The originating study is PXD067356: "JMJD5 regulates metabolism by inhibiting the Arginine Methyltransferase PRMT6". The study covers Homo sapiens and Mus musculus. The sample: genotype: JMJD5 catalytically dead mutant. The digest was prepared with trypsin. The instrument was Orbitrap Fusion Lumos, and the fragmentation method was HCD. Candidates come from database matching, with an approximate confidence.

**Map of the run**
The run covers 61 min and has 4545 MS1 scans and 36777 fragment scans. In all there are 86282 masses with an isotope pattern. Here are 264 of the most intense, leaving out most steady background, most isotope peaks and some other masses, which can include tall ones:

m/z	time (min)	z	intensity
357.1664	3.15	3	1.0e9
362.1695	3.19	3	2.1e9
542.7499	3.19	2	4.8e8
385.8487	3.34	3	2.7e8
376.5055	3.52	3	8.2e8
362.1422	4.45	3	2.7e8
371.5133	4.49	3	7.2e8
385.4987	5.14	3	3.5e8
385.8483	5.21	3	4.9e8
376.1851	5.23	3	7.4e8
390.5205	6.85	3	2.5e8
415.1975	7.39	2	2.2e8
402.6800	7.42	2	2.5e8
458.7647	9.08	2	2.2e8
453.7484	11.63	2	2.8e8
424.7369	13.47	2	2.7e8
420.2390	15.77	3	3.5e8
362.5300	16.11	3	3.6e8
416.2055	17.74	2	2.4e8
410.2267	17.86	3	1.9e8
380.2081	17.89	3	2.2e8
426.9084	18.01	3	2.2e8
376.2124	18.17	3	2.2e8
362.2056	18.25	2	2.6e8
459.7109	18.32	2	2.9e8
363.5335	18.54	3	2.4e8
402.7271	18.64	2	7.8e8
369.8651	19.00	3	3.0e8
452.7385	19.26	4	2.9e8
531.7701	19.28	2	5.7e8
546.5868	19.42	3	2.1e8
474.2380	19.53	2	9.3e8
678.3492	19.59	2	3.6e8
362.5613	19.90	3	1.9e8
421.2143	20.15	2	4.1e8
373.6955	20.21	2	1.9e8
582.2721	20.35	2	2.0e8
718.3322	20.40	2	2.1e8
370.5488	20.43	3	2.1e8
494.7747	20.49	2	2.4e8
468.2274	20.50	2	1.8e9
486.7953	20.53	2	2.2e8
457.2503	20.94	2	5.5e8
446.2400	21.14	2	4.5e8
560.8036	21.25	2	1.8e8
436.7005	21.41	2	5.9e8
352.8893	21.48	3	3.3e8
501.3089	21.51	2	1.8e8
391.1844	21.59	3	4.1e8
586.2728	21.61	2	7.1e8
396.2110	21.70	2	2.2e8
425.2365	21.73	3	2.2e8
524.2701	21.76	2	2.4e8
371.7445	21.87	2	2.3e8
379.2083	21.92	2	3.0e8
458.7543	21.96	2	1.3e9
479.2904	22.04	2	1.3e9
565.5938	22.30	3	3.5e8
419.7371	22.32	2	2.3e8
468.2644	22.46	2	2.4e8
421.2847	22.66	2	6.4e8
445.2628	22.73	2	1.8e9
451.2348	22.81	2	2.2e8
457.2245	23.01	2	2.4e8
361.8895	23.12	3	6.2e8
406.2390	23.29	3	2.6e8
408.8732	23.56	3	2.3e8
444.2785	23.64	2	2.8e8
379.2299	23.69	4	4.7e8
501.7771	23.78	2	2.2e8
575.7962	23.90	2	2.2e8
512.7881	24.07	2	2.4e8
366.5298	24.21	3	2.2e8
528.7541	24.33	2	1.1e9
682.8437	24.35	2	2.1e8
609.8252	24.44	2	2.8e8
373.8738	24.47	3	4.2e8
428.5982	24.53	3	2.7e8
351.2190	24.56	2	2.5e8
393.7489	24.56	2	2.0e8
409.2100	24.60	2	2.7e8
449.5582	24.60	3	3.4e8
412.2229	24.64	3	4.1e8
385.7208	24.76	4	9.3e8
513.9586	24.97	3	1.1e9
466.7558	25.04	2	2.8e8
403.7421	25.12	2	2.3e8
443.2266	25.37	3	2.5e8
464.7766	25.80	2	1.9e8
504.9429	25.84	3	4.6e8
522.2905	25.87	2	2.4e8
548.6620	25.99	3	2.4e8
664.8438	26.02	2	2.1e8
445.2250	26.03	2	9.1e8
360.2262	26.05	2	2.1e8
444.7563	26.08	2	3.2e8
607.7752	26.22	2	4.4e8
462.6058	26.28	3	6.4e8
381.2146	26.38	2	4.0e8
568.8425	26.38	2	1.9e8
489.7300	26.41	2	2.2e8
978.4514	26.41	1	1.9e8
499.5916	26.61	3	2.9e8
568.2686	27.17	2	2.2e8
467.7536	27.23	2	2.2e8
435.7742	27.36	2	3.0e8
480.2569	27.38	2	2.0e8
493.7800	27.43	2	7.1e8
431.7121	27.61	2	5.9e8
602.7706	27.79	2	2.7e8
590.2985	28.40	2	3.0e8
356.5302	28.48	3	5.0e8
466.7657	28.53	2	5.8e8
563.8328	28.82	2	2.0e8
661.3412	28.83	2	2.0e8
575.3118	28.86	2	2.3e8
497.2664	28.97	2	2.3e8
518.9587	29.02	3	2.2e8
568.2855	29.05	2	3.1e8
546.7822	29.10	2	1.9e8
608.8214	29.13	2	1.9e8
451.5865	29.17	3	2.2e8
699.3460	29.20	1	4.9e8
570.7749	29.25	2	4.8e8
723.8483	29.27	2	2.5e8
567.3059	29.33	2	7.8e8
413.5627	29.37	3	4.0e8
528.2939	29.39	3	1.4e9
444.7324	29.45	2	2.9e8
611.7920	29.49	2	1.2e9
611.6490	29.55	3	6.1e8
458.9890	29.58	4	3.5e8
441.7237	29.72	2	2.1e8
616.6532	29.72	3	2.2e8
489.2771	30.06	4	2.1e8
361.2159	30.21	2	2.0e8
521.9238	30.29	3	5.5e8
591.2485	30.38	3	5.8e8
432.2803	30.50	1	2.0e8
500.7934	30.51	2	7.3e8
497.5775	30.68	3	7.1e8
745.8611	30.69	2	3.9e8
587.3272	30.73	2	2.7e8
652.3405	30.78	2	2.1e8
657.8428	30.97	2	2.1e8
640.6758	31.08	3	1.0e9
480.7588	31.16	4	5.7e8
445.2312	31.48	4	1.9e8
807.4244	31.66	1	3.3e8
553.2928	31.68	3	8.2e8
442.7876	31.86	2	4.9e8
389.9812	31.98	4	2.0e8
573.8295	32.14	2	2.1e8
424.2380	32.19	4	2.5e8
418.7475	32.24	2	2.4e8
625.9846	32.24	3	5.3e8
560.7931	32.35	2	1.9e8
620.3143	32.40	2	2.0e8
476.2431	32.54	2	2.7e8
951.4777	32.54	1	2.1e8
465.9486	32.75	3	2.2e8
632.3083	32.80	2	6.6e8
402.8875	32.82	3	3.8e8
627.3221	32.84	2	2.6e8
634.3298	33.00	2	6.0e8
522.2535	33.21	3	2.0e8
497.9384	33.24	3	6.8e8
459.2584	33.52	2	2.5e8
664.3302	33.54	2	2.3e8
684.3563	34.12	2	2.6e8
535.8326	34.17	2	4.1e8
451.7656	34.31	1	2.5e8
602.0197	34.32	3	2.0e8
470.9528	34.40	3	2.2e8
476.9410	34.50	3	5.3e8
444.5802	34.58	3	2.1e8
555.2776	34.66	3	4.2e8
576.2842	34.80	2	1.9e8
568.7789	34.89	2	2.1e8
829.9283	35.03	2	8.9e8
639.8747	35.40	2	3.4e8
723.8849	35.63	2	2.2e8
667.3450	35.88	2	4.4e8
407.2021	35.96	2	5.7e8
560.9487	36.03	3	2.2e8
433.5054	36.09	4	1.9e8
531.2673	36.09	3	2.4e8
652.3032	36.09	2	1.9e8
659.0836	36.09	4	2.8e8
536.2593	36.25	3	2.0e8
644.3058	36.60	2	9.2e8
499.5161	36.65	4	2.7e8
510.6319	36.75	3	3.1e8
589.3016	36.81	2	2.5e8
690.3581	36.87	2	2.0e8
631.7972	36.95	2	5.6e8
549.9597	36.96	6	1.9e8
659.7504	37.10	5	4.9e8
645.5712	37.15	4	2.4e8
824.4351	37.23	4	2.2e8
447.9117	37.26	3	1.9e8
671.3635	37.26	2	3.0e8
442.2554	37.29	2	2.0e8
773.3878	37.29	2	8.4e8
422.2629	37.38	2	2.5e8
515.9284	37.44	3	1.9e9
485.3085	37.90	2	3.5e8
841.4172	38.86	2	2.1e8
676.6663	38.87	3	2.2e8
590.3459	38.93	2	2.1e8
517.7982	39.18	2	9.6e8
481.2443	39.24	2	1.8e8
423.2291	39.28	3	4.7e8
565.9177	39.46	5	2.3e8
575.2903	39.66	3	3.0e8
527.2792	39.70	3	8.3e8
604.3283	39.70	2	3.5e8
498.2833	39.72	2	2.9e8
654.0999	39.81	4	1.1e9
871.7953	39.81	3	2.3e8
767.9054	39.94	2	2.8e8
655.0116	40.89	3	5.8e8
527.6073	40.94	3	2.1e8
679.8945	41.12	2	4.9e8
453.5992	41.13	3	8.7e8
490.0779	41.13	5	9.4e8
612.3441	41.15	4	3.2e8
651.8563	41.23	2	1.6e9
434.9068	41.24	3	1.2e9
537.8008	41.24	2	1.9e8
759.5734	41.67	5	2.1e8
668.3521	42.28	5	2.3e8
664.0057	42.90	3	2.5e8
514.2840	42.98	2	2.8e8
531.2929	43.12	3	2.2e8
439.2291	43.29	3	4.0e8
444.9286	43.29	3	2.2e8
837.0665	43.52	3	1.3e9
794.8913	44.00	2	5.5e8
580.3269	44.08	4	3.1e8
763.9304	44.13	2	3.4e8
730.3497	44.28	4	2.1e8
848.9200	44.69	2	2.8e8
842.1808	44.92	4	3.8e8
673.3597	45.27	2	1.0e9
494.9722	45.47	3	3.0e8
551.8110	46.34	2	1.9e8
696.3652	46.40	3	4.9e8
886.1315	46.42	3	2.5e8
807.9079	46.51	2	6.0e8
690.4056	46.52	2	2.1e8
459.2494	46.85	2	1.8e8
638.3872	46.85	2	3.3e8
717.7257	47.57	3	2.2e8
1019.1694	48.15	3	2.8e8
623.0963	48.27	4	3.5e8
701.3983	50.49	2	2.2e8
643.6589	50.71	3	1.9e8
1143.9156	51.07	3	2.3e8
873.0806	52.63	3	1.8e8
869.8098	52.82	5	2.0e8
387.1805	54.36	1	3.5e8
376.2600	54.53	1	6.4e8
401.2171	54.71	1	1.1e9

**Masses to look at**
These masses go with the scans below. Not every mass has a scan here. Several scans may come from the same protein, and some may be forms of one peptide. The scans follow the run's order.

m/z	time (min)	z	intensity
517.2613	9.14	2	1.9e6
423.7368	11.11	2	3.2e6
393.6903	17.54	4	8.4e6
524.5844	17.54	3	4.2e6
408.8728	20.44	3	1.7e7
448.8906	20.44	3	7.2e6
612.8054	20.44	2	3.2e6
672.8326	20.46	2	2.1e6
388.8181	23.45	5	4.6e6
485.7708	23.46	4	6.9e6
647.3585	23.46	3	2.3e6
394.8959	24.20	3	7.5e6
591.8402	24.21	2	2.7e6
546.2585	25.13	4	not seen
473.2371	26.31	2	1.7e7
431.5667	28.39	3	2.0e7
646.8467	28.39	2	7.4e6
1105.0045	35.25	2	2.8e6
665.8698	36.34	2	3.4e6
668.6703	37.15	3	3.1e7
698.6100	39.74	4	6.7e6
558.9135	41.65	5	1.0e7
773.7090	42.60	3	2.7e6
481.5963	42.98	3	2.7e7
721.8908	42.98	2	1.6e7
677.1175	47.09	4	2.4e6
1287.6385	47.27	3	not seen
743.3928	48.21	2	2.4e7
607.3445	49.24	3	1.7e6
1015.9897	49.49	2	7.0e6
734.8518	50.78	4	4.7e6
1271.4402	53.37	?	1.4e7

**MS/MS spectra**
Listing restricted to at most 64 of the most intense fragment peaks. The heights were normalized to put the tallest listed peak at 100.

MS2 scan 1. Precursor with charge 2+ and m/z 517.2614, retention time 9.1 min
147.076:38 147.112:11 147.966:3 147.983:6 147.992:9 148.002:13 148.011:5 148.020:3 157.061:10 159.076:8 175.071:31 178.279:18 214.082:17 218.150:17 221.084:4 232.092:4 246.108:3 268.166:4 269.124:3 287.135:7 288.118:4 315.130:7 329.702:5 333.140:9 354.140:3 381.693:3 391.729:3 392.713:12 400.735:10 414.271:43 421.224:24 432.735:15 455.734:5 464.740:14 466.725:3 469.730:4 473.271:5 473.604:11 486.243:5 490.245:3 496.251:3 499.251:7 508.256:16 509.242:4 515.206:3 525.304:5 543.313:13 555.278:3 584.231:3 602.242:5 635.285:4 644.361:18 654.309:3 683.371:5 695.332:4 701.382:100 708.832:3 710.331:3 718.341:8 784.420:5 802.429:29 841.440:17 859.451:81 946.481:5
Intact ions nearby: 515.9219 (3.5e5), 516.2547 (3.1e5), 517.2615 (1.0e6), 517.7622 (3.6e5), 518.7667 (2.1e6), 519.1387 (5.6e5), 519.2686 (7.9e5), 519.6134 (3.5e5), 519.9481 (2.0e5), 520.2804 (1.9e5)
Peak identities:
147.11	y1
218.15	y2
414.27	y4
543.31	y5
644.36	y6
701.38	y7
802.43	y8
859.45	y9
946.48	y10
175.07	b2
232.09	b3
333.14	b4
525.30	y5-H2O
683.37	y7-H2O
784.42	y8-H2O
392.71	y8-H2O^2+
841.44	y9-H2O
421.22	y9-H2O^2+
464.74	y10-H2O^2+
157.06	b2-H2O
214.08	b3-H2O
315.13	b4-H2O
602.24	b7-H2O
147.08	a2
508.26	parent-H2O^2+
159.08	int(GT)
246.11	int(SGT)
268.17	int(PVA)
288.12	int(GTE)
Peptide matches: {"SSGTGTEPVAK": "secure, 99%"}
Source protein: Aftiphilin (AFTPH, Q6ULP2)

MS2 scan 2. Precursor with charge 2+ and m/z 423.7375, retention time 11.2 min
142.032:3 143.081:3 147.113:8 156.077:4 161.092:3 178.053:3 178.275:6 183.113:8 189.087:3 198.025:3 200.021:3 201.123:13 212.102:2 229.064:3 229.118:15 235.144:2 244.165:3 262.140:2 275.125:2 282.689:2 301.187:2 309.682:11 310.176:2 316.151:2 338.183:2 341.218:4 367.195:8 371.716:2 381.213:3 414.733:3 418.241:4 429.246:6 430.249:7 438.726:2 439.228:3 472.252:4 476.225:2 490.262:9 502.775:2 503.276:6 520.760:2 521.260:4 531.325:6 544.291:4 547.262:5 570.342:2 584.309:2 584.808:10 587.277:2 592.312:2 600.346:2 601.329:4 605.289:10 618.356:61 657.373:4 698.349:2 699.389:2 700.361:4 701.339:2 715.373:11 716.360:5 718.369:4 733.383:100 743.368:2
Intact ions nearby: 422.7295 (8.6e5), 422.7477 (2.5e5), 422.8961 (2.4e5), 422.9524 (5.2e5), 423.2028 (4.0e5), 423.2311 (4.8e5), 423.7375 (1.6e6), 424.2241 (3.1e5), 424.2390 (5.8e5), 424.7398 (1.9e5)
Peak identities:
147.11	y1
262.14	y2
418.24	y3
531.33	y4
618.36	y5
309.68	y5^2+
733.38	y6
367.20	y6^2+
229.12	b2
316.15	b3
700.36	b6
600.35	y5-H2O
601.33	y5-NH3
715.37	y6-H2O
716.36	y6-NH3
201.12	a2
414.73	parent-H2O^2+
472.25	int(DSLR)
Peptide matches: {"IDSLRDK": "secure, 99%"}
Source protein: Rap guanine nucleotide exchange factor 6 (RAPGEF6, Q8TEU7)

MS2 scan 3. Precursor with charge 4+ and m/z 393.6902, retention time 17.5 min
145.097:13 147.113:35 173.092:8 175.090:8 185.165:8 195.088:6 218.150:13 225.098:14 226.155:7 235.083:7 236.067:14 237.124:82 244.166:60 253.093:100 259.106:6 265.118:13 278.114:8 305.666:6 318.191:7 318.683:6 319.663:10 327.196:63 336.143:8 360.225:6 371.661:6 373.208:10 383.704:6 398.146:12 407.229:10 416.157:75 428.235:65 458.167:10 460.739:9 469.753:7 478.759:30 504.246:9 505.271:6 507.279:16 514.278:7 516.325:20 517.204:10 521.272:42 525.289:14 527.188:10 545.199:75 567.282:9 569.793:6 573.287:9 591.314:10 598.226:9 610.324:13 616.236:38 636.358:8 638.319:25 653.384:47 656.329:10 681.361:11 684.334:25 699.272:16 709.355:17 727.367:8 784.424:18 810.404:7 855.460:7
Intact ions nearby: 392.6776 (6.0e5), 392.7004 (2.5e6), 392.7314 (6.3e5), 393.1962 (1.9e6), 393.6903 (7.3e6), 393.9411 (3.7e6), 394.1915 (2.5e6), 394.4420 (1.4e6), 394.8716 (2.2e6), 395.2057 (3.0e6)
Peak identities:
147.11	y1
218.15	y2
145.10	y3^2+
360.23	y4
516.33	y5
653.38	y6
327.20	y6^2+
784.42	y7
855.46	y8
428.24	y8^2+
478.76	y9^2+
514.28	y10^2+
253.09	b2
416.16	b3
545.20	b4
616.24	b5
636.36	y6-NH3
318.68	y6-NH3^2+
469.75	y9-H2O^2+
505.27	y10-H2O^2+
569.79	y11-H2O^2+
235.08	b2-H2O
398.15	b3-H2O
527.19	b4-H2O
598.23	b5-H2O
699.27	b6-H2O
225.10	a2
517.20	a4
173.09	int(AT)
Peptide matches: {"DHYEATAMHRAAAK": "secure, 99%"}
Source protein: 26S proteasome non-ATPase regulatory subunit 10 (PSMD10, O75832)

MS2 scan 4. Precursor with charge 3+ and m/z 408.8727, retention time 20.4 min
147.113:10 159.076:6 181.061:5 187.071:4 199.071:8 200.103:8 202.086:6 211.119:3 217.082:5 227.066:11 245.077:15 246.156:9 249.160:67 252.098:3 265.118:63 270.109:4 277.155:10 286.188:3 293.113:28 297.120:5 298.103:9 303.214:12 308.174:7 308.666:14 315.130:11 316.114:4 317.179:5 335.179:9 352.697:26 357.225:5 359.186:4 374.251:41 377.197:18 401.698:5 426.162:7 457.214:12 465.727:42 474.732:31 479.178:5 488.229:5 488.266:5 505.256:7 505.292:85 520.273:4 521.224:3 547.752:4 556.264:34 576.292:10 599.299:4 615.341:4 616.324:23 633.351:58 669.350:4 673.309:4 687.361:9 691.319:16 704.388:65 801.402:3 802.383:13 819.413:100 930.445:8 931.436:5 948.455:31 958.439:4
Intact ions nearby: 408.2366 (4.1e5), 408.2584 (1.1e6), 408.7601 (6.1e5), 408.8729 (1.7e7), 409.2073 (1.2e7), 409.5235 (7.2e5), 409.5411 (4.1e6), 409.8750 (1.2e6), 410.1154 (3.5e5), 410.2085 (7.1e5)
Peak identities:
147.11	y1
303.21	y2
374.25	y3
505.29	y4
633.35	y5
317.18	y5^2+
704.39	y6
352.70	y6^2+
819.41	y7
948.46	y8
474.73	y8^2+
556.26	y9^2+
277.16	b2
521.22	b4
286.19	y2-NH3
357.23	y3-NH3
488.27	y4-NH3
616.32	y5-NH3
308.67	y5-NH3^2+
687.36	y6-NH3
801.40	y7-H2O
802.38	y7-NH3
401.70	y7-NH3^2+
930.45	y8-H2O
931.44	y8-NH3
465.73	y8-H2O^2+
547.75	y9-NH3^2+
249.16	a2
159.08	int(DA-CO)
187.07	int(DA)
200.10	int(AQ)
217.08	int(ED-CO)
227.07	int(ED-H2O)
245.08	int(ED)
265.12	int(YE-CO)
293.11	int(YE)
298.10	int(EDA-H2O)
315.13	int(DAQ)
316.11	int(EDA)
359.19	int(MAR)
479.18	int(YEDA)
Peptide matches: {"LYEDAQMARK": "secure, 99%"}
Source protein: Rap guanine nucleotide exchange factor 6 (RAPGEF6, Q8TEU7) (or a close relative)

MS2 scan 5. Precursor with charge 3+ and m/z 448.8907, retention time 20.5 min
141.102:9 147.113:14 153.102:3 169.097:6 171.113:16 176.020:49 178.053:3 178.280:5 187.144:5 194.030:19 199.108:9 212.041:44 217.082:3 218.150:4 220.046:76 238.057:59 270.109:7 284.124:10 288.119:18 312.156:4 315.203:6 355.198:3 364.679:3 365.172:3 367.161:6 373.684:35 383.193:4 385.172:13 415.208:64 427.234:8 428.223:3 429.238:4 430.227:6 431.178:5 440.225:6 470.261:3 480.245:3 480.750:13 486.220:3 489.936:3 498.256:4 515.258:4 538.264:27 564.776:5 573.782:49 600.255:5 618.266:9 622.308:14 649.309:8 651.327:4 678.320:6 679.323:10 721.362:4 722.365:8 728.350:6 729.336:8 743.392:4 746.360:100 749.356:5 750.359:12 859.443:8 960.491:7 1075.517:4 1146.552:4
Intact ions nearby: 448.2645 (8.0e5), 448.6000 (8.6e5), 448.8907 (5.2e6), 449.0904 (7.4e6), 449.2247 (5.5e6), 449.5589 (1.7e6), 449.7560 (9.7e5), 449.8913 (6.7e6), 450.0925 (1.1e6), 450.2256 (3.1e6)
Peak identities:
147.11	y1
649.31	y5
746.36	y6
373.68	y6^2+
859.44	y7
430.23	y7^2+
960.49	y8
480.75	y8^2+
1075.52	y9
538.26	y9^2+
1146.55	y10
573.78	y10^2+
622.31	y11^2+
415.21	y11^3+
199.11	b2
385.17	b4
486.22	b5
728.35	y6-H2O
729.34	y6-NH3
364.68	y6-H2O^2+
365.17	y6-NH3^2+
564.78	y10-H2O^2+
367.16	b4-H2O
171.11	a2
141.10	int(PA-CO)
169.10	int(PA)
217.08	int(DT)
270.11	int(ADT-H2O)
284.12	int(PAD)
288.12	int(ADT)
498.26	int(PADTL)
600.26	int(PGRC[Carbamidomethyl]E)
Peptide matches: {"TPADTLPGRC[Carbamidomethyl]EK": "secure, 99%"}
Source protein: Storkhead-box protein 2 (STOX2, Q9P2F5)

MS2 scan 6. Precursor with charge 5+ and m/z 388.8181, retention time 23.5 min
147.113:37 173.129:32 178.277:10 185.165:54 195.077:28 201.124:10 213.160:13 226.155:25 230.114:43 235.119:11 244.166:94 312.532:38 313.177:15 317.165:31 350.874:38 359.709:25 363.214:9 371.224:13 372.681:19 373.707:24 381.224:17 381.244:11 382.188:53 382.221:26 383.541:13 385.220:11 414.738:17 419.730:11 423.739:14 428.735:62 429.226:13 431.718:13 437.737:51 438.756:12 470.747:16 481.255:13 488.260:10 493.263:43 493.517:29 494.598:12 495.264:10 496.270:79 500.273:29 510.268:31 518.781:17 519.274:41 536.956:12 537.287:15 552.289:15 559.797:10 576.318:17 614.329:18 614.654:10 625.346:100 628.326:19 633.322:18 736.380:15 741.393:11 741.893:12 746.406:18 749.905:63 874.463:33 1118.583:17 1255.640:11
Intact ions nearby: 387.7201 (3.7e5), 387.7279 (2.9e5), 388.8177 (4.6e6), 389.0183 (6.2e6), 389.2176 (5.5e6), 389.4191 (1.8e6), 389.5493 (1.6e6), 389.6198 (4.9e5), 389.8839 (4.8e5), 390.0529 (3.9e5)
Peak identities:
147.11	y1
244.17	y2
381.22	y3
625.35	y5
313.18	y5^2+
749.91	y12^2+
500.27	y12^3+
213.16	b2
226.16	y2-H2O
363.21	y3-H2O
736.38	y6-NH3
741.39	y12-NH3^2+
185.17	a2
385.22	parent-H2O^5+
382.19	int(PFH)
382.22	int(PQR)
633.32	int(PQRHN)
746.41	int(PQRHNL)
741.89	y12-NH3^2+ iso1
Peptide matches: {"IVTQPQRHNLQPFHPK": "probable, 90%"}
Source protein: Rap guanine nucleotide exchange factor 6 (RAPGEF6, Q8TEU7)

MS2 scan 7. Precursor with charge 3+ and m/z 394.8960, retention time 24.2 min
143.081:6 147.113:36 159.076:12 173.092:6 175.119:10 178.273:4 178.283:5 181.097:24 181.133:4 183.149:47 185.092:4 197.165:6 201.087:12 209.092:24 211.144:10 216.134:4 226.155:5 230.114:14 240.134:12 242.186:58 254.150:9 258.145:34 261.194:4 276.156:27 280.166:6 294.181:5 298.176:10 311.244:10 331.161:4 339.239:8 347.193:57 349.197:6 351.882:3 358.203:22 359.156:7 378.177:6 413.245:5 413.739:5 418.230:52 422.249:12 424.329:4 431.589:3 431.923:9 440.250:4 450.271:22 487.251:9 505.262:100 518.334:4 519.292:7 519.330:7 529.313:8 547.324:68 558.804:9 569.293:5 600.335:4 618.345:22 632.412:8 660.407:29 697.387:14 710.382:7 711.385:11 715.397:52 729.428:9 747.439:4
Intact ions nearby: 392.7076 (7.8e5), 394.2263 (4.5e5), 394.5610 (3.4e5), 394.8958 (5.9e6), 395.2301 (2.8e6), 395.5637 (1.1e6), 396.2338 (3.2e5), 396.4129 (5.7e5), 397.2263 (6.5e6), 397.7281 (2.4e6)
Peak identities:
147.11	y1
276.16	y2
347.19	y3
418.23	y4
505.26	y5
618.35	y6
715.40	y7
358.20	y7^2+
422.25	y8^2+
351.88	y10^3+
258.15	y2-H2O
487.25	y5-H2O
600.34	y6-H2O
697.39	y7-H2O
349.20	y7-H2O^2+
413.25	y8-H2O^2+
413.74	y8-NH3^2+
209.09	b2-H2O
450.27	b4-H2O
547.32	b5-H2O
660.41	b6-H2O
747.44	b7-H2O
143.08	int(AA)
159.08	int(SA)
173.09	int(AE-CO)
183.15	int(PL-CO)
201.09	int(AE)
211.14	int(PL)
226.16	int(KP)
230.11	int(SAA)
242.19	int(LK)
280.17	int(PLS-H2O)
298.18	int(PLS)
339.24	int(PLK)
359.16	int(SAAE)
440.25	int(PLSAA)
569.29	int(PLSAAE)
Peptide matches: {"EPLKPLSAAEK": "secure, 99%"}
Source protein: Aftiphilin (AFTPH, Q6ULP2)

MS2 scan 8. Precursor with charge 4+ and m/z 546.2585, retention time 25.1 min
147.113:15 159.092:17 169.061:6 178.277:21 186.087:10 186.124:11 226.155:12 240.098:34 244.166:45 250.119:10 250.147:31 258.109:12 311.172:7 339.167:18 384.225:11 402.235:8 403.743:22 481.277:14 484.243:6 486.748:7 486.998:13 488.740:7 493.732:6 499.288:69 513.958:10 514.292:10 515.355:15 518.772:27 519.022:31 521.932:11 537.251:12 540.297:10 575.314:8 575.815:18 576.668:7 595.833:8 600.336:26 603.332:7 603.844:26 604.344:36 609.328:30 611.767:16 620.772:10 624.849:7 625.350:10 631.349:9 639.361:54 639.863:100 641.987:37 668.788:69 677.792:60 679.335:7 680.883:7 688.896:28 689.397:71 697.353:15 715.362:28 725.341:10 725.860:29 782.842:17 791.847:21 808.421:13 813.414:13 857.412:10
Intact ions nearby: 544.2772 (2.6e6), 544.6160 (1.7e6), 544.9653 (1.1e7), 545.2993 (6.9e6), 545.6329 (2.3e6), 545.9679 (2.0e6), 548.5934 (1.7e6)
Peak identities:
147.11	y1
244.17	y2
402.24	y4
499.29	y5
250.15	y5^2+
600.34	y6
715.36	y7
620.77	b10^2+
677.79	b11^2+
791.85	b13^2+
226.16	y2-H2O
384.23	y4-H2O
481.28	y5-H2O
697.35	y7-H2O
611.77	b10-H2O^2+
668.79	b11-H2O^2+
782.84	b13-H2O^2+
159.09	immonium W
Peptide matches: {"EAWQSHRTDENIDTPGTPK": "probable, 90%"}
Source protein: Aftiphilin (AFTPH, Q6ULP2)

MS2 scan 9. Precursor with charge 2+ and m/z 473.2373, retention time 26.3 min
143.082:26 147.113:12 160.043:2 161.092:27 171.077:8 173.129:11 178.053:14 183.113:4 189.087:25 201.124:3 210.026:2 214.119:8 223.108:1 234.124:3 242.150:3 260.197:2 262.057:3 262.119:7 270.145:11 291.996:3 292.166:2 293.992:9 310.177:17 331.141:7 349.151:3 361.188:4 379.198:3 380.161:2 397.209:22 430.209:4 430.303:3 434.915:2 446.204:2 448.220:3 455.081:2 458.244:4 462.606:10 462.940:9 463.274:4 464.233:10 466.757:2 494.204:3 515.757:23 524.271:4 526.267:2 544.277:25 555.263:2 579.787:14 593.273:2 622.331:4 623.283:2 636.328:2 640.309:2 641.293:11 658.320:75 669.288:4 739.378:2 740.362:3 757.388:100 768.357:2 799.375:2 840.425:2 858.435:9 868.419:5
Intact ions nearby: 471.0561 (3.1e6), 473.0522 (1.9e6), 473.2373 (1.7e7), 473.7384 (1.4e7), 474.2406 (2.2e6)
Peak identities:
147.11	y1
310.18	y2
397.21	y3
544.28	y4
658.32	y5
757.39	y6
379.20	y6^2+
858.44	y7
189.09	b2
292.17	y2-H2O
526.27	y4-H2O
640.31	y5-H2O
641.29	y5-NH3
739.38	y6-H2O
740.36	y6-NH3
840.43	y7-H2O
171.08	b2-H2O
270.15	b3-H2O
161.09	a2
464.23	parent-H2O^2+
173.13	int(TV-CO)
183.11	int(TV-H2O)
201.12	int(TV)
214.12	int(VN)
234.12	int(NF-CO)
262.12	int(NF)
331.14	int(NFS-H2O)
349.15	int(NFS)
361.19	int(VNF)
448.22	int(VNFS)
Peptide matches: {"STVNFSYK": "secure, 99%"}
Source protein: Storkhead-box protein 2 (STOX2, Q9P2F5)

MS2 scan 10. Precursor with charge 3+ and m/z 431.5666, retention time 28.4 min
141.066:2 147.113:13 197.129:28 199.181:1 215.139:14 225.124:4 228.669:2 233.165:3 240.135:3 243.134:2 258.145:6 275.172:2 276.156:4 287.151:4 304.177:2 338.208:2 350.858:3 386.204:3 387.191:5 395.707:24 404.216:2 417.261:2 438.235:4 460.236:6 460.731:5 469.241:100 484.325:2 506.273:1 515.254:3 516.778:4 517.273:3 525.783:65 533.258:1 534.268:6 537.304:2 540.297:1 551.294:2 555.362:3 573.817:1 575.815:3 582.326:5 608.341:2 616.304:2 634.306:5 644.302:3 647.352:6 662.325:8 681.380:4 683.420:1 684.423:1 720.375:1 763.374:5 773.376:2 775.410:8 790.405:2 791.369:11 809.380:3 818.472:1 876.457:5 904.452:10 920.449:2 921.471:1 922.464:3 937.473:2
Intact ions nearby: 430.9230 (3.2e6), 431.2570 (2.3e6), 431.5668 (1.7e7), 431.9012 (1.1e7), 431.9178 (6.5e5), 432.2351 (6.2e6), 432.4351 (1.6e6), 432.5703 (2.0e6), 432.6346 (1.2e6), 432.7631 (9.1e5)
Peak identities:
147.11	y1
276.16	y2
404.22	y3
533.26	y4
634.31	y5
790.41	y6
395.71	y6^2+
937.47	y7
469.24	y7^2+
525.78	y8^2+
350.86	y8^3+
582.33	y9^2+
243.13	b2
258.15	y2-H2O
386.20	y3-H2O
387.19	y3-NH3
773.38	y6-NH3
920.45	y7-NH3
460.24	y7-H2O^2+
460.73	y7-NH3^2+
516.78	y8-H2O^2+
517.27	y8-NH3^2+
573.82	y9-NH3^2+
225.12	b2-H2O
338.21	b3-H2O
215.14	a2
304.18	int(FR)
417.26	int(LFR)
534.27	int(FRTE)
Peptide matches: {"ELLFRTEQEK": "secure, 99%"}
Source protein: Rap guanine nucleotide exchange factor 6 (RAPGEF6, Q8TEU7)

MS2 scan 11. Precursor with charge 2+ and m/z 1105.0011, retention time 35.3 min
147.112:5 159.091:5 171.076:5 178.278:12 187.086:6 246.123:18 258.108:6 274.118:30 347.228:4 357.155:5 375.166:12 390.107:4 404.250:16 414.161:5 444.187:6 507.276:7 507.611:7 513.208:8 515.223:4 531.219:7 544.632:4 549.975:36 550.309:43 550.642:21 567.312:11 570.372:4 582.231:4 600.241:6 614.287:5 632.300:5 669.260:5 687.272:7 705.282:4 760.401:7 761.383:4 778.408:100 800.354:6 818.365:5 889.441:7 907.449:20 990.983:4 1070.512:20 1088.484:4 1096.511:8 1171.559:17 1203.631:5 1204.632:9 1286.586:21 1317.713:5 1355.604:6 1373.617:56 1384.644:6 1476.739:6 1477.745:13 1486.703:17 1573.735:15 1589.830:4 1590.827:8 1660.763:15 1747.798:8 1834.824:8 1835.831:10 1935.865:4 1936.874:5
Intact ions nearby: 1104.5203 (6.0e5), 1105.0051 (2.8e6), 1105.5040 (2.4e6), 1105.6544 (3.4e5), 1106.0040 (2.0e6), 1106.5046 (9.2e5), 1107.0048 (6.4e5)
Peak identities:
147.11	y1
347.23	y3
404.25	y4
567.31	y5
778.41	y7
907.45	y8
1070.51	y9
1171.56	y10
1286.59	y11
1373.62	y12
1486.70	y13
1573.74	y14
1660.76	y15
1747.80	y16
1834.82	y17
1935.87	y18
274.12	b2
375.17	b3
760.40	y7-H2O
761.38	y7-NH3
889.44	y8-H2O
1355.60	y12-H2O
357.16	b3-H2O
444.19	b4-H2O
531.22	b5-H2O
705.28	b7-H2O
818.37	b8-H2O
246.12	a2
632.30	int(PNYGTV)
159.09	immonium W
1835.83	y17 iso1
1936.87	y18 iso1
Peptide matches: {"SWTSSSSLSDTYEPNYGTVK": "secure, 99%"}
Source protein: Rap guanine nucleotide exchange factor 6 (RAPGEF6, Q8TEU7)

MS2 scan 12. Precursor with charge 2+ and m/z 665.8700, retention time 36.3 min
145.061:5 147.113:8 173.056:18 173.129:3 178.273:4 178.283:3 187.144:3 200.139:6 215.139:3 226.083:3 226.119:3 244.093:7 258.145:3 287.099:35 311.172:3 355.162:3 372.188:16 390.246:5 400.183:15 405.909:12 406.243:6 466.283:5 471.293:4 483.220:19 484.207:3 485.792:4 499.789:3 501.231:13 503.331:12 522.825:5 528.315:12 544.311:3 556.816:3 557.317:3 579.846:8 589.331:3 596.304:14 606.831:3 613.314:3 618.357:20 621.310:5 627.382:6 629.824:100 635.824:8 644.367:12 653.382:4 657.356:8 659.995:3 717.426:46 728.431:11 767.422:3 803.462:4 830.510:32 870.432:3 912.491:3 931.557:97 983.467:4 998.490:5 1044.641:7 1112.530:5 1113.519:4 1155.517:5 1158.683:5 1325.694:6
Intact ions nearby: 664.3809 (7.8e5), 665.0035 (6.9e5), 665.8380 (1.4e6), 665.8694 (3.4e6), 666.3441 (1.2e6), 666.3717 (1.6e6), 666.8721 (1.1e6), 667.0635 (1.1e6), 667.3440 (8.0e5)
Peak identities:
147.11	y1
390.25	y3
503.33	y4
618.36	y5
717.43	y6
830.51	y7
931.56	y8
466.28	y8^2+
1044.64	y9
522.83	y9^2+
1158.68	y10
579.85	y10^2+
173.06	b1
287.10	b2
400.18	b3
501.23	b4
483.22	b4-H2O
484.21	b4-NH3
596.30	b5-H2O
145.06	a1
372.19	a3
657.36	parent-NH3^2+
187.14	int(IT-CO)
215.14	int(IT)
Peptide matches: {"[Carbamyl]-ENITIVDISRK": "probable, 90%"}
Source protein: Transmembrane protein 126A (TMEM126A, Q9H061)

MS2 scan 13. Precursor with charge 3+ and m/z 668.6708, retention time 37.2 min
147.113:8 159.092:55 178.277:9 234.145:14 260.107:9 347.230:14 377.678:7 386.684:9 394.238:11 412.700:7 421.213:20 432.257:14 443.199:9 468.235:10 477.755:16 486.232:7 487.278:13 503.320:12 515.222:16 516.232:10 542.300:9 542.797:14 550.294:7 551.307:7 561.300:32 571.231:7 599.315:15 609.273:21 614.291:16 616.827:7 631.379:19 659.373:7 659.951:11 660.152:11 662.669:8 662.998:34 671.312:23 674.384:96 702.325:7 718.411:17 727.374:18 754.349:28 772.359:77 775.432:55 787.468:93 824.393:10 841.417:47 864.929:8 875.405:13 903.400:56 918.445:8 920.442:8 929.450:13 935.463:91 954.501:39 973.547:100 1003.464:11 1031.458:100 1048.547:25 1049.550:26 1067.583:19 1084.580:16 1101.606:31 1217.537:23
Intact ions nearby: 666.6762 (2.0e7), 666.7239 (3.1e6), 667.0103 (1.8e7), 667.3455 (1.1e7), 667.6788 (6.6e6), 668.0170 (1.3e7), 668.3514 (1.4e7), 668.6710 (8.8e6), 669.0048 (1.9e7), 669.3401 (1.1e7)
Peak identities:
147.11	y1
432.26	y3
561.30	y4
674.38	y5
787.47	y6
394.24	y6^2+
973.55	y7
487.28	y7^2+
1101.61	y8
551.31	y8^2+
616.83	y9^2+
515.22	b4
614.29	b5
671.31	b6
772.36	b7
386.68	b7^2+
903.40	b8
1031.46	b9
516.23	b9^2+
1217.54	b10
609.27	b10^2+
864.93	b14^2+
929.45	b15^2+
1084.58	y8-NH3
542.30	y8-H2O^2+
542.80	y8-NH3^2+
754.35	b7-H2O
377.68	b7-H2O^2+
443.20	b8-H2O^2+
920.44	b15-H2O^2+
875.41	a8
1003.46	a9
662.67	parent-H2O^3+
663.00	parent-NH3^3+
260.11	int(MQ)
159.09	immonium W
Peptide matches: {"NREDVGTMQWLLEREK": "secure, 99%"}
Source protein: Storkhead-box protein 2 (STOX2, Q9P2F5)
Probable co-eluting peptide: KNENLQNLLC[Carbamidomethyl]GSGAGVISK (3+), giving y2 234.15, y3 347.23, b4 486.23, y5 503.32, b5 599.32, y7 631.38, y8 718.41, b6 727.37, y9 775.43, b7 841.42, y10 935.46, b8 954.50, y11 1048.55, b9 1067.58

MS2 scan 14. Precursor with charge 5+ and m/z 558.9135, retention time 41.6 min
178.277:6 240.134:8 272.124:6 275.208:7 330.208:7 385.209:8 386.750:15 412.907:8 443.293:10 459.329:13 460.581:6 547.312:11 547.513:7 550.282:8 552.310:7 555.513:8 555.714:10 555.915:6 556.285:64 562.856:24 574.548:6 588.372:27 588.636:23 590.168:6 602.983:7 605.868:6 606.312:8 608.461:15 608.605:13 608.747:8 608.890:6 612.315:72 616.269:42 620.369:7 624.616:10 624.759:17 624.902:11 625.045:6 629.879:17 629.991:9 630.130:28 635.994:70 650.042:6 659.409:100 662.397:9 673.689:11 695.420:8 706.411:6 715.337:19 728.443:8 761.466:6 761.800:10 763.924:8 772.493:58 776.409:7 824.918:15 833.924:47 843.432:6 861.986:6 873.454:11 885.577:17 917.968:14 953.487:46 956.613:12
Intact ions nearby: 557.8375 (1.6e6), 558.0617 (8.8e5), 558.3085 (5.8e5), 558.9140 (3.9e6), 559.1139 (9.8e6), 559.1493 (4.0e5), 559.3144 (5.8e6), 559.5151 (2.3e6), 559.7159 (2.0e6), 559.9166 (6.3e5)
Peak identities:
275.21	y2
459.33	y4
588.37	y5
659.41	y6
330.21	y6^2+
772.49	y7
386.75	y7^2+
885.58	y8
443.29	y8^2+
956.61	y9
562.86	y11^2+
620.37	y12^2+
706.41	y14^2+
763.92	y15^2+
861.99	y17^2+
650.04	y19^3+
616.27	b5
715.34	b6
843.43	b7
460.58	b12^3+
776.41	b14^2+
833.92	b15^2+
556.29	b15^3+
588.64	b16^3+
917.97	b17^2+
612.32	b17^3+
953.49	b18^2+
635.99	b18^3+
673.69	b19^3+
824.92	b15-H2O^2+
555.51	parent-NH3^5+
240.13	int(PAA)
272.12	int(AEA)
385.21	int(IAEA)
555.71	parent-NH3^5+ iso1
555.92	parent-NH3^5+ iso2
Peptide matches: {"RSEQDVKPKPVDATDPAALIAEALKK": "secure, 99%"}
Source protein: Mitochondrial fission regulator 1 (MTFR1, Q15390)

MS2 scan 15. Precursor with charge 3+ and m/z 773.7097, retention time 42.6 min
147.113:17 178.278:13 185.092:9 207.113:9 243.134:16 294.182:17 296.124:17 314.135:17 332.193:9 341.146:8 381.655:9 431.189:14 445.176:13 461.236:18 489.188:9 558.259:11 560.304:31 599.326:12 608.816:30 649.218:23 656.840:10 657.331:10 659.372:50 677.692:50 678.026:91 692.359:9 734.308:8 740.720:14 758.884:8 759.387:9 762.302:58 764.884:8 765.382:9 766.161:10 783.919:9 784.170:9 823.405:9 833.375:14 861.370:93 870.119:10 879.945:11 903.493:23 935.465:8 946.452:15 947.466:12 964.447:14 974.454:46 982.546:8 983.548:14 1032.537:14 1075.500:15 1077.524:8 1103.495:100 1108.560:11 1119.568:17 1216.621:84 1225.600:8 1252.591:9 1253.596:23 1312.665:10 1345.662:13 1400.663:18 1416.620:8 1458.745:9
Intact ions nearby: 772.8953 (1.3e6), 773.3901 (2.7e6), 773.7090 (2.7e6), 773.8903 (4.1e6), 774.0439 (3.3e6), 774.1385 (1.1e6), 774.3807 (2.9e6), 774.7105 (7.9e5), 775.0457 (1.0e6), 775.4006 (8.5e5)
Peak identities:
147.11	y1
332.19	y3
461.24	y4
560.30	y5
659.37	y6
903.49	y8
1032.54	y9
1119.57	y10
1216.62	y11
608.82	y11^2+
1345.66	y12
1458.75	y13
489.19	b4
649.22	b5
762.30	b6
381.66	b6^2+
861.37	b7
431.19	b7^2+
974.45	b8
1103.50	b9
1416.62	b12
734.31	a6
833.38	a7
1075.50	a9
185.09	int(PS)
243.13	int(LE)
296.12	int(EPS-H2O)
314.14	int(EPS)
445.18	int(PSEM)
558.26	int(PSEMI)
657.33	int(PSEMIV)
Peptide matches: {"RGC[Carbamidomethyl]DC[Carbamidomethyl]LVLEPSEMIVVENAK": "secure, 99%"}
Source protein: Rap guanine nucleotide exchange factor 6 (RAPGEF6, Q8TEU7)

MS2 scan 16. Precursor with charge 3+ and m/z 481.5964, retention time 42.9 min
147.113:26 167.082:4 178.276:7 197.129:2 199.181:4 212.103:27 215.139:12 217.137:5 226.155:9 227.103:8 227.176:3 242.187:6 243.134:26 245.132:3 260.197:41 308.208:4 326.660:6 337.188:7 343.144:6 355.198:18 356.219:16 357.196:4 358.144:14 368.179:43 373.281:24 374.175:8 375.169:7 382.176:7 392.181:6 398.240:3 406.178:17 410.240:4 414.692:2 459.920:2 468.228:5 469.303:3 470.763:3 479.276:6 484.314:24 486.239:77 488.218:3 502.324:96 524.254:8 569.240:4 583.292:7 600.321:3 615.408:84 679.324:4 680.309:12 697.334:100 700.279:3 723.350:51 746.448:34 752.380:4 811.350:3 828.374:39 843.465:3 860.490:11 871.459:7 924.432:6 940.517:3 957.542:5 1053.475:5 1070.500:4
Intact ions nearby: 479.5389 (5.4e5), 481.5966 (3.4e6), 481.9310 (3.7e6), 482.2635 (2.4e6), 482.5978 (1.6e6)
Peak identities:
147.11	y1
260.20	y2
373.28	y3
502.32	y4
615.41	y5
308.21	y5^2+
746.45	y6
860.49	y7
957.54	y8
479.28	y8^2+
226.16	b2
355.20	b3
486.24	b4
583.29	b5
697.33	b6
828.37	b7
414.69	b7^2+
1070.50	b9
242.19	y2-H2O
484.31	y4-H2O
843.47	y7-NH3
940.52	y8-NH3
470.76	y8-NH3^2+
337.19	b3-H2O
468.23	b4-H2O
679.32	b6-H2O
680.31	b6-NH3
811.35	b7-NH3
406.18	b7-NH3^2+
924.43	b8-NH3
1053.48	b9-NH3
199.18	int(IL-CO)
212.10	int(PN)
215.14	int(LE-CO)
217.14	int(ML-CO)
227.10	int(PE)
227.18	int(IL)
243.13	int(LE)
245.13	int(ML)
343.14	int(MPN)
356.22	int(LEI)
358.14	int(PEM)
374.18	int(MLE)
469.30	int(LEIL)
488.22	int(NMLE)
569.24	int(PEMPN)
700.28	int(PEMPNM)
Peptide matches: {"KPEMPNMLEILK": "secure, 99%"}
Source protein: Mitochondrial fission regulator 1 (MTFR1, Q15390)

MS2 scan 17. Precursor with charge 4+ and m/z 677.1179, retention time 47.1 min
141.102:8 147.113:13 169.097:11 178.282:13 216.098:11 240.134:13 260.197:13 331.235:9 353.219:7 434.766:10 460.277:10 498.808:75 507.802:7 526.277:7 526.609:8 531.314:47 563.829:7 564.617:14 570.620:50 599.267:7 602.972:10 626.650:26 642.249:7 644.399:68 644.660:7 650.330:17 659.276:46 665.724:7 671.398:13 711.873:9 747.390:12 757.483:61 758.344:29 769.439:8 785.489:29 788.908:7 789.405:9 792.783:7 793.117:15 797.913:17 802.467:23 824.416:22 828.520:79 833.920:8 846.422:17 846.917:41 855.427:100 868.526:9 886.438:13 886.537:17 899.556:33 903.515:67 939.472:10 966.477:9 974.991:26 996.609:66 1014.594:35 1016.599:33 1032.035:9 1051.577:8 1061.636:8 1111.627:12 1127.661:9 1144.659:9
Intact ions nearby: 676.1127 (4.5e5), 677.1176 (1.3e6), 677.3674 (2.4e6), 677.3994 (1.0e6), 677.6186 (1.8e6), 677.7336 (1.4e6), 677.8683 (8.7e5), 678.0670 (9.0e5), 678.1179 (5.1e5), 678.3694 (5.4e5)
Peak identities:
147.11	y1
260.20	y2
331.24	y3
460.28	y4
531.31	y5
644.40	y6
757.48	y7
828.52	y8
899.56	y9
996.61	y10
498.81	y10^2+
1111.63	y11
659.28	b5
758.34	b6
886.44	b7
711.87	b12^2+
747.39	b13^2+
797.91	b14^2+
855.43	b15^2+
570.62	b15^3+
602.97	b16^3+
939.47	b17^2+
626.65	b17^3+
974.99	b18^2+
650.33	b18^3+
642.25	b5-NH3
788.91	b14-H2O^2+
789.41	b14-NH3^2+
846.42	b15-H2O^2+
846.92	b15-NH3^2+
141.10	int(PA-CO)
169.10	int(PA)
240.13	int(PAA)
353.22	int(PAAL)
599.27	int(PVDATD)
Peptide matches: {"[Carbamyl]-RSEQDVKPKPVDATDPAALIAEALK": "uncertain, 45%"}
Source protein: Mitochondrial fission regulator 1 (MTFR1, Q15390), if the peptide is right

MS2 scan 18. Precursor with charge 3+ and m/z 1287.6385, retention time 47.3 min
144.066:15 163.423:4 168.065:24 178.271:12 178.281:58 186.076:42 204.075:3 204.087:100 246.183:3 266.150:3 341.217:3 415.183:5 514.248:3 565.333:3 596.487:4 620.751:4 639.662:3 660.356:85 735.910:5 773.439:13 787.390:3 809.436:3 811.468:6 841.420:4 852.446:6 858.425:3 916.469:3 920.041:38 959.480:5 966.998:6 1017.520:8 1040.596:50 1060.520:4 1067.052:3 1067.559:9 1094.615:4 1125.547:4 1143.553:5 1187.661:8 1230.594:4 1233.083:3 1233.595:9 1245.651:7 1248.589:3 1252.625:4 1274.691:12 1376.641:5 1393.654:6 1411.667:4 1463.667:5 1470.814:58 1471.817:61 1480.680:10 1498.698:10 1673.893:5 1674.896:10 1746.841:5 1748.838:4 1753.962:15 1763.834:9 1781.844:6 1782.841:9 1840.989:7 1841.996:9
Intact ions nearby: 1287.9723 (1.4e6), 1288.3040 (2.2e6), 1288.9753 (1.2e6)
Peak identities: nothing assigned
Peptide matches: unidentified

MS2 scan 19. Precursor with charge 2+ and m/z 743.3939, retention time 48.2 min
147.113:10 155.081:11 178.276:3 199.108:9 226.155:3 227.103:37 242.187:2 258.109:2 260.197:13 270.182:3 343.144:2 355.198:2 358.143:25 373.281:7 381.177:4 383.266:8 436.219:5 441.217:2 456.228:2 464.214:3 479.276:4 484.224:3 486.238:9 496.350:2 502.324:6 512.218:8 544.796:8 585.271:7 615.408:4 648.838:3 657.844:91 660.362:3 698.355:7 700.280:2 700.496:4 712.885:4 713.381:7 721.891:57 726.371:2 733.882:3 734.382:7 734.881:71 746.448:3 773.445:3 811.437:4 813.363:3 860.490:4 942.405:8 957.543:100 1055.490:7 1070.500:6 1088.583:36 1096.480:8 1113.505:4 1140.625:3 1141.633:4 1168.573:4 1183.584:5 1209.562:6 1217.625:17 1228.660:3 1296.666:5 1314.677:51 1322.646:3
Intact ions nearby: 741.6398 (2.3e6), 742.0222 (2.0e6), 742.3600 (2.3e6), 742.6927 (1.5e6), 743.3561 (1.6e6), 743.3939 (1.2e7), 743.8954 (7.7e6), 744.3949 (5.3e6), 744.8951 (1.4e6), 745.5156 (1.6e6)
Compared with scan 16, this peptide measures about 43.01 Da heavier. The peaks in common include scan 16's y2, y3, y4, y5, y6, y7, y8 and y8^2+. Shifted by that mass: scan 16's b9 to 1113.51.
Peak identities:
147.11	y1
260.20	y2
373.28	y3
502.32	y4
615.41	y5
746.45	y6
860.49	y7
957.54	y8
479.28	y8^2+
1088.58	y9
544.80	y9^2+
1217.63	y10
1314.68	y11
657.84	y11^2+
1113.51	b9
242.19	y2-H2O
1296.67	y11-H2O
648.84	y11-H2O^2+
381.18	b3-NH3
512.22	b4-NH3
484.22	b8-NH3^2+
1096.48	b9-NH3
1209.56	b10-NH3
1322.65	b11-NH3
734.38	parent-H2O^2+
734.88	parent-NH3^2+
199.11	int(PE-CO)
227.10	int(PE)
343.14	int(MPN)
358.14	int(PEM)
456.23	int(PNML)
585.27	int(PNMLE)
698.36	int(PNMLEI)
700.28	int(PEMPNM)
Peptide matches: {"[Carbamyl]-KPEMPNMLEILK": "probable, 90%"}
Source protein: Mitochondrial fission regulator 1 (MTFR1, Q15390)

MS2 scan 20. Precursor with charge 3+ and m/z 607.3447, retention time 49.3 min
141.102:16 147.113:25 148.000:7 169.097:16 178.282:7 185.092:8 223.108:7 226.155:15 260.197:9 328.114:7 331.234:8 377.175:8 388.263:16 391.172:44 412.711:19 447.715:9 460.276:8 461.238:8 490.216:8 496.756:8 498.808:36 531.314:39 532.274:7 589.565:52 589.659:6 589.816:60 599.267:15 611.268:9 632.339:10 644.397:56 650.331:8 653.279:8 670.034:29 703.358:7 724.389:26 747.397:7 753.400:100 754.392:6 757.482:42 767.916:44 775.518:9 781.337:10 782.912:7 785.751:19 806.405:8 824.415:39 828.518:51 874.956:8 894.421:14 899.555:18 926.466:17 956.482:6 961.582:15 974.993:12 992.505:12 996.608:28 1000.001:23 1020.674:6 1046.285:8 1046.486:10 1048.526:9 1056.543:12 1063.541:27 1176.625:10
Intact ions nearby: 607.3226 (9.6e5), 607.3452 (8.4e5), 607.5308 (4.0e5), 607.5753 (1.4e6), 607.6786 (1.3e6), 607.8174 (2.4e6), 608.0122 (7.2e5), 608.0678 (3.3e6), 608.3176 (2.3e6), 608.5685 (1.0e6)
Peak identities:
147.11	y1
260.20	y2
331.23	y3
460.28	y4
531.31	y5
644.40	y6
757.48	y7
828.52	y8
899.56	y9
996.61	y10
498.81	y10^2+
226.16	b2
824.42	b8
412.71	b8^2+
461.24	b9^2+
992.51	b10
496.76	b10^2+
1063.54	b11
532.27	b11^2+
1176.63	b12
806.41	b8-H2O
599.27	int(PVDATD)
Peptide matches: {"PKPVDATDPAALIAEALK": "secure, 99%"}
Source protein: Mitochondrial fission regulator 1 (MTFR1, Q15390)

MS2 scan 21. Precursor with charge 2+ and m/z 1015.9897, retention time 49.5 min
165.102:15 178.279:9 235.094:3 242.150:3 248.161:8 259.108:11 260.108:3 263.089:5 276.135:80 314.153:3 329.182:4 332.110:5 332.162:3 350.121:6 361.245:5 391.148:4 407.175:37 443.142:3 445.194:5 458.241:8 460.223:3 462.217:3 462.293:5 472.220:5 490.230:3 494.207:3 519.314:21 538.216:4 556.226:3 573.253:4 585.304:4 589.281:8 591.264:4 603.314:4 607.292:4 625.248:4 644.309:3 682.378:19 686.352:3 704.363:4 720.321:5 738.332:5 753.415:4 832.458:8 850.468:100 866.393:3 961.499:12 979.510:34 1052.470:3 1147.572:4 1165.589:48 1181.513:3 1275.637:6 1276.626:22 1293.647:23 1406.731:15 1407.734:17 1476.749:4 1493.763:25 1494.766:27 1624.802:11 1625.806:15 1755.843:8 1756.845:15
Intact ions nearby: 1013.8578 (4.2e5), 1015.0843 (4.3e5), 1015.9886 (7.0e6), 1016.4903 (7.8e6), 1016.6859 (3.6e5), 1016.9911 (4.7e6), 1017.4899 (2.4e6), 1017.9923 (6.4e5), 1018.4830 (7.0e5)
Peak identities:
248.16	y2
361.25	y3
462.29	y4
519.31	y5
682.38	y6
753.42	y7
850.47	y8
979.51	y9
1165.59	y10
1293.65	y11
1406.73	y12
1493.76	y13
1624.80	y14
1755.84	y15
276.14	b2
407.18	b3
538.22	b4
625.25	b5
738.33	b6
866.39	b7
1052.47	b8
1181.51	b9
832.46	y8-H2O
961.50	y9-H2O
1147.57	y10-H2O
1275.64	y11-H2O
1276.63	y11-NH3
1476.75	y13-NH3
259.11	b2-NH3
720.32	b6-H2O
235.09	int(MM-CO)
242.15	int(LQ)
260.11	int(QM)
263.09	int(MM)
314.15	int(MSL-H2O)
329.18	int(SLQ)
332.11	int(MMS-H2O)
332.16	int(MSL)
350.12	int(MMS)
391.15	int(QMM)
460.22	int(MSLQ)
490.23	int(PAYGT)
603.31	int(PAYGTL)
1407.73	y12 iso1
1494.77	y13 iso1
1625.81	y14 iso1
1756.85	y15 iso1
Peptide matches: {"FQMMSLQWEPAYGTLTK": "secure, 99%"}
Source protein: Rap guanine nucleotide exchange factor 6 (RAPGEF6, Q8TEU7)

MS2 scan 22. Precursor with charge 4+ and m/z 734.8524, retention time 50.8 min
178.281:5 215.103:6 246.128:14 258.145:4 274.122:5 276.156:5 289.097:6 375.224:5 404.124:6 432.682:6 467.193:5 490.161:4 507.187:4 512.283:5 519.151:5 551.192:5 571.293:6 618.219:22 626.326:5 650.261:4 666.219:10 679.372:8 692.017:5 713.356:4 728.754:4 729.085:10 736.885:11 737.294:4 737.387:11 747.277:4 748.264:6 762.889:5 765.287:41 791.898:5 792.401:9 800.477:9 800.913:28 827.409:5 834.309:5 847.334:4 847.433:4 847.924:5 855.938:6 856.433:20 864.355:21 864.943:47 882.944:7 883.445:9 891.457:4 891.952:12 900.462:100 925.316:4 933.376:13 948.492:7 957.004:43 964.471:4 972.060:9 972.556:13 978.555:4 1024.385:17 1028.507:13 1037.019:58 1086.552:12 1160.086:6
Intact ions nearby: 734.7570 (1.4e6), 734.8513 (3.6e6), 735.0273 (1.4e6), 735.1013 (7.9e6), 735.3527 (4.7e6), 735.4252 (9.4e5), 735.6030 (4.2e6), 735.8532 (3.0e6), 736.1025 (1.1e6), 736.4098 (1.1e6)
Peak identities:
276.16	y2
375.22	y3
512.28	y4
626.33	y5
679.37	y10^2+
736.89	y11^2+
800.91	y12^2+
864.94	y13^2+
900.46	y14^2+
957.00	y15^2+
1037.02	y16^2+
1086.55	y17^2+
1160.09	y18^2+
215.10	b2
490.16	b4
618.22	b5
765.29	b6
864.36	b7
1024.39	b8
258.15	y2-H2O
792.40	y12-NH3^2+
855.94	y13-H2O^2+
856.43	y13-NH3^2+
891.46	y14-H2O^2+
891.95	y14-NH3^2+
948.49	y15-NH3^2+
1028.51	y16-NH3^2+
747.28	b6-H2O
748.26	b6-NH3
847.33	b7-NH3
737.29	a6
246.13	int(C[Carbamidomethyl]I-CO)
274.12	int(C[Carbamidomethyl]I)
289.10	int(C[Carbamidomethyl]Q)
404.12	int(DC[Carbamidomethyl]Q)
519.15	int(DDC[Carbamidomethyl]Q)
551.19	int(DC[Carbamidomethyl]QF)
737.39	y11^2+ iso1
Peptide matches: {"VDDC[Carbamidomethyl]QFVC[Carbamidomethyl]IAQQDYWRILNHVEK": "secure, 99%"}
Source protein: Rap guanine nucleotide exchange factor 6 (RAPGEF6, Q8TEU7)

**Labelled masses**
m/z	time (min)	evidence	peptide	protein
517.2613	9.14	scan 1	SSGTGTEPVAK	AFTPH
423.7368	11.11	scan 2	IDSLRDK	RAPGEF6
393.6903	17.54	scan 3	DHYEATAMHRAAAK	PSMD10
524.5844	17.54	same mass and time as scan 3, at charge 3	DHYEATAMHRAAAK	PSMD10
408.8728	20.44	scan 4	LYEDAQMARK	RAPGEF6 (or a close relative)
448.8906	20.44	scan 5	TPADTLPGRC[Carbamidomethyl]EK	STOX2
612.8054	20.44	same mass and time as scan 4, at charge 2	LYEDAQMARK	RAPGEF6 (or a close relative)
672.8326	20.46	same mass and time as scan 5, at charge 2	TPADTLPGRC[Carbamidomethyl]EK	STOX2
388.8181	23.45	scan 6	IVTQPQRHNLQPFHPK	RAPGEF6
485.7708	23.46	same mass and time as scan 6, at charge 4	IVTQPQRHNLQPFHPK	RAPGEF6
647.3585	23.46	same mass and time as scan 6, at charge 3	IVTQPQRHNLQPFHPK	RAPGEF6
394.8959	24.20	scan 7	EPLKPLSAAEK	AFTPH
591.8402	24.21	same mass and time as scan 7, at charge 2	EPLKPLSAAEK	AFTPH
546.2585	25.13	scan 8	EAWQSHRTDENIDTPGTPK	AFTPH
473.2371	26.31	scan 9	STVNFSYK	STOX2
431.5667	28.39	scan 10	ELLFRTEQEK	RAPGEF6
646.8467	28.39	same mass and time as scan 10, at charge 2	ELLFRTEQEK	RAPGEF6
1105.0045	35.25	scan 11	SWTSSSSLSDTYEPNYGTVK	RAPGEF6
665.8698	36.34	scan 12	[Carbamyl]-ENITIVDISRK	TMEM126A
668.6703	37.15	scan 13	NREDVGTMQWLLEREK	STOX2
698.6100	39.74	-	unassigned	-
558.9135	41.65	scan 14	RSEQDVKPKPVDATDPAALIAEALKK	MTFR1
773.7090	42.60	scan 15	RGC[Carbamidomethyl]DC[Carbamidomethyl]LVLEPSEMIVVENAK	RAPGEF6
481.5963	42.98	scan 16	KPEMPNMLEILK	MTFR1
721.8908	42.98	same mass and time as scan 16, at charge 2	KPEMPNMLEILK	MTFR1
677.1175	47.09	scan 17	[Carbamyl]-RSEQDVKPKPVDATDPAALIAEALK (only a guess)	MTFR1, if the peptide is right
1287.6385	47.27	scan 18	unassigned	-
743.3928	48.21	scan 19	[Carbamyl]-KPEMPNMLEILK	MTFR1
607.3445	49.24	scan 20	PKPVDATDPAALIAEALK	MTFR1
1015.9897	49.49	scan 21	FQMMSLQWEPAYGTLTK	RAPGEF6
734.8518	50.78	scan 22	VDDC[Carbamidomethyl]QFVC[Carbamidomethyl]IAQQDYWRILNHVEK	RAPGEF6
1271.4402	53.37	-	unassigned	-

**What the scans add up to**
- Scans 1, 7 and 8: 3 peptides of Aftiphilin (AFTPH, Q6ULP2). These scans cover residues 517-527, 601-619 and 765-775 of its 936 residues.
- Scans 2, 4, 6, 10, 11, 15, 21 and 22: 8 peptides of Rap guanine nucleotide exchange factor 6 (RAPGEF6, Q8TEU7). These scans cover residues 103-122, 363-385, 467-473, 617-626, 1101-1110, 1127-1143, 1432-1451 and 1566-1581 of its 1601 residues. 1 of the peptides could also come from a close relative.
- Scans 5, 9 and 13: 3 peptides of Storkhead-box protein 2 (STOX2, Q9P2F5). These scans cover residues 242-249, 730-741 and 795-810 of its 926 residues.
- Scans 14, 16, 19 and 20: 3 peptides of Mitochondrial fission regulator 1 (MTFR1, Q15390). These scans cover residues 232-243 and 255-280 of its 333 residues. Scan 17 may belong here too.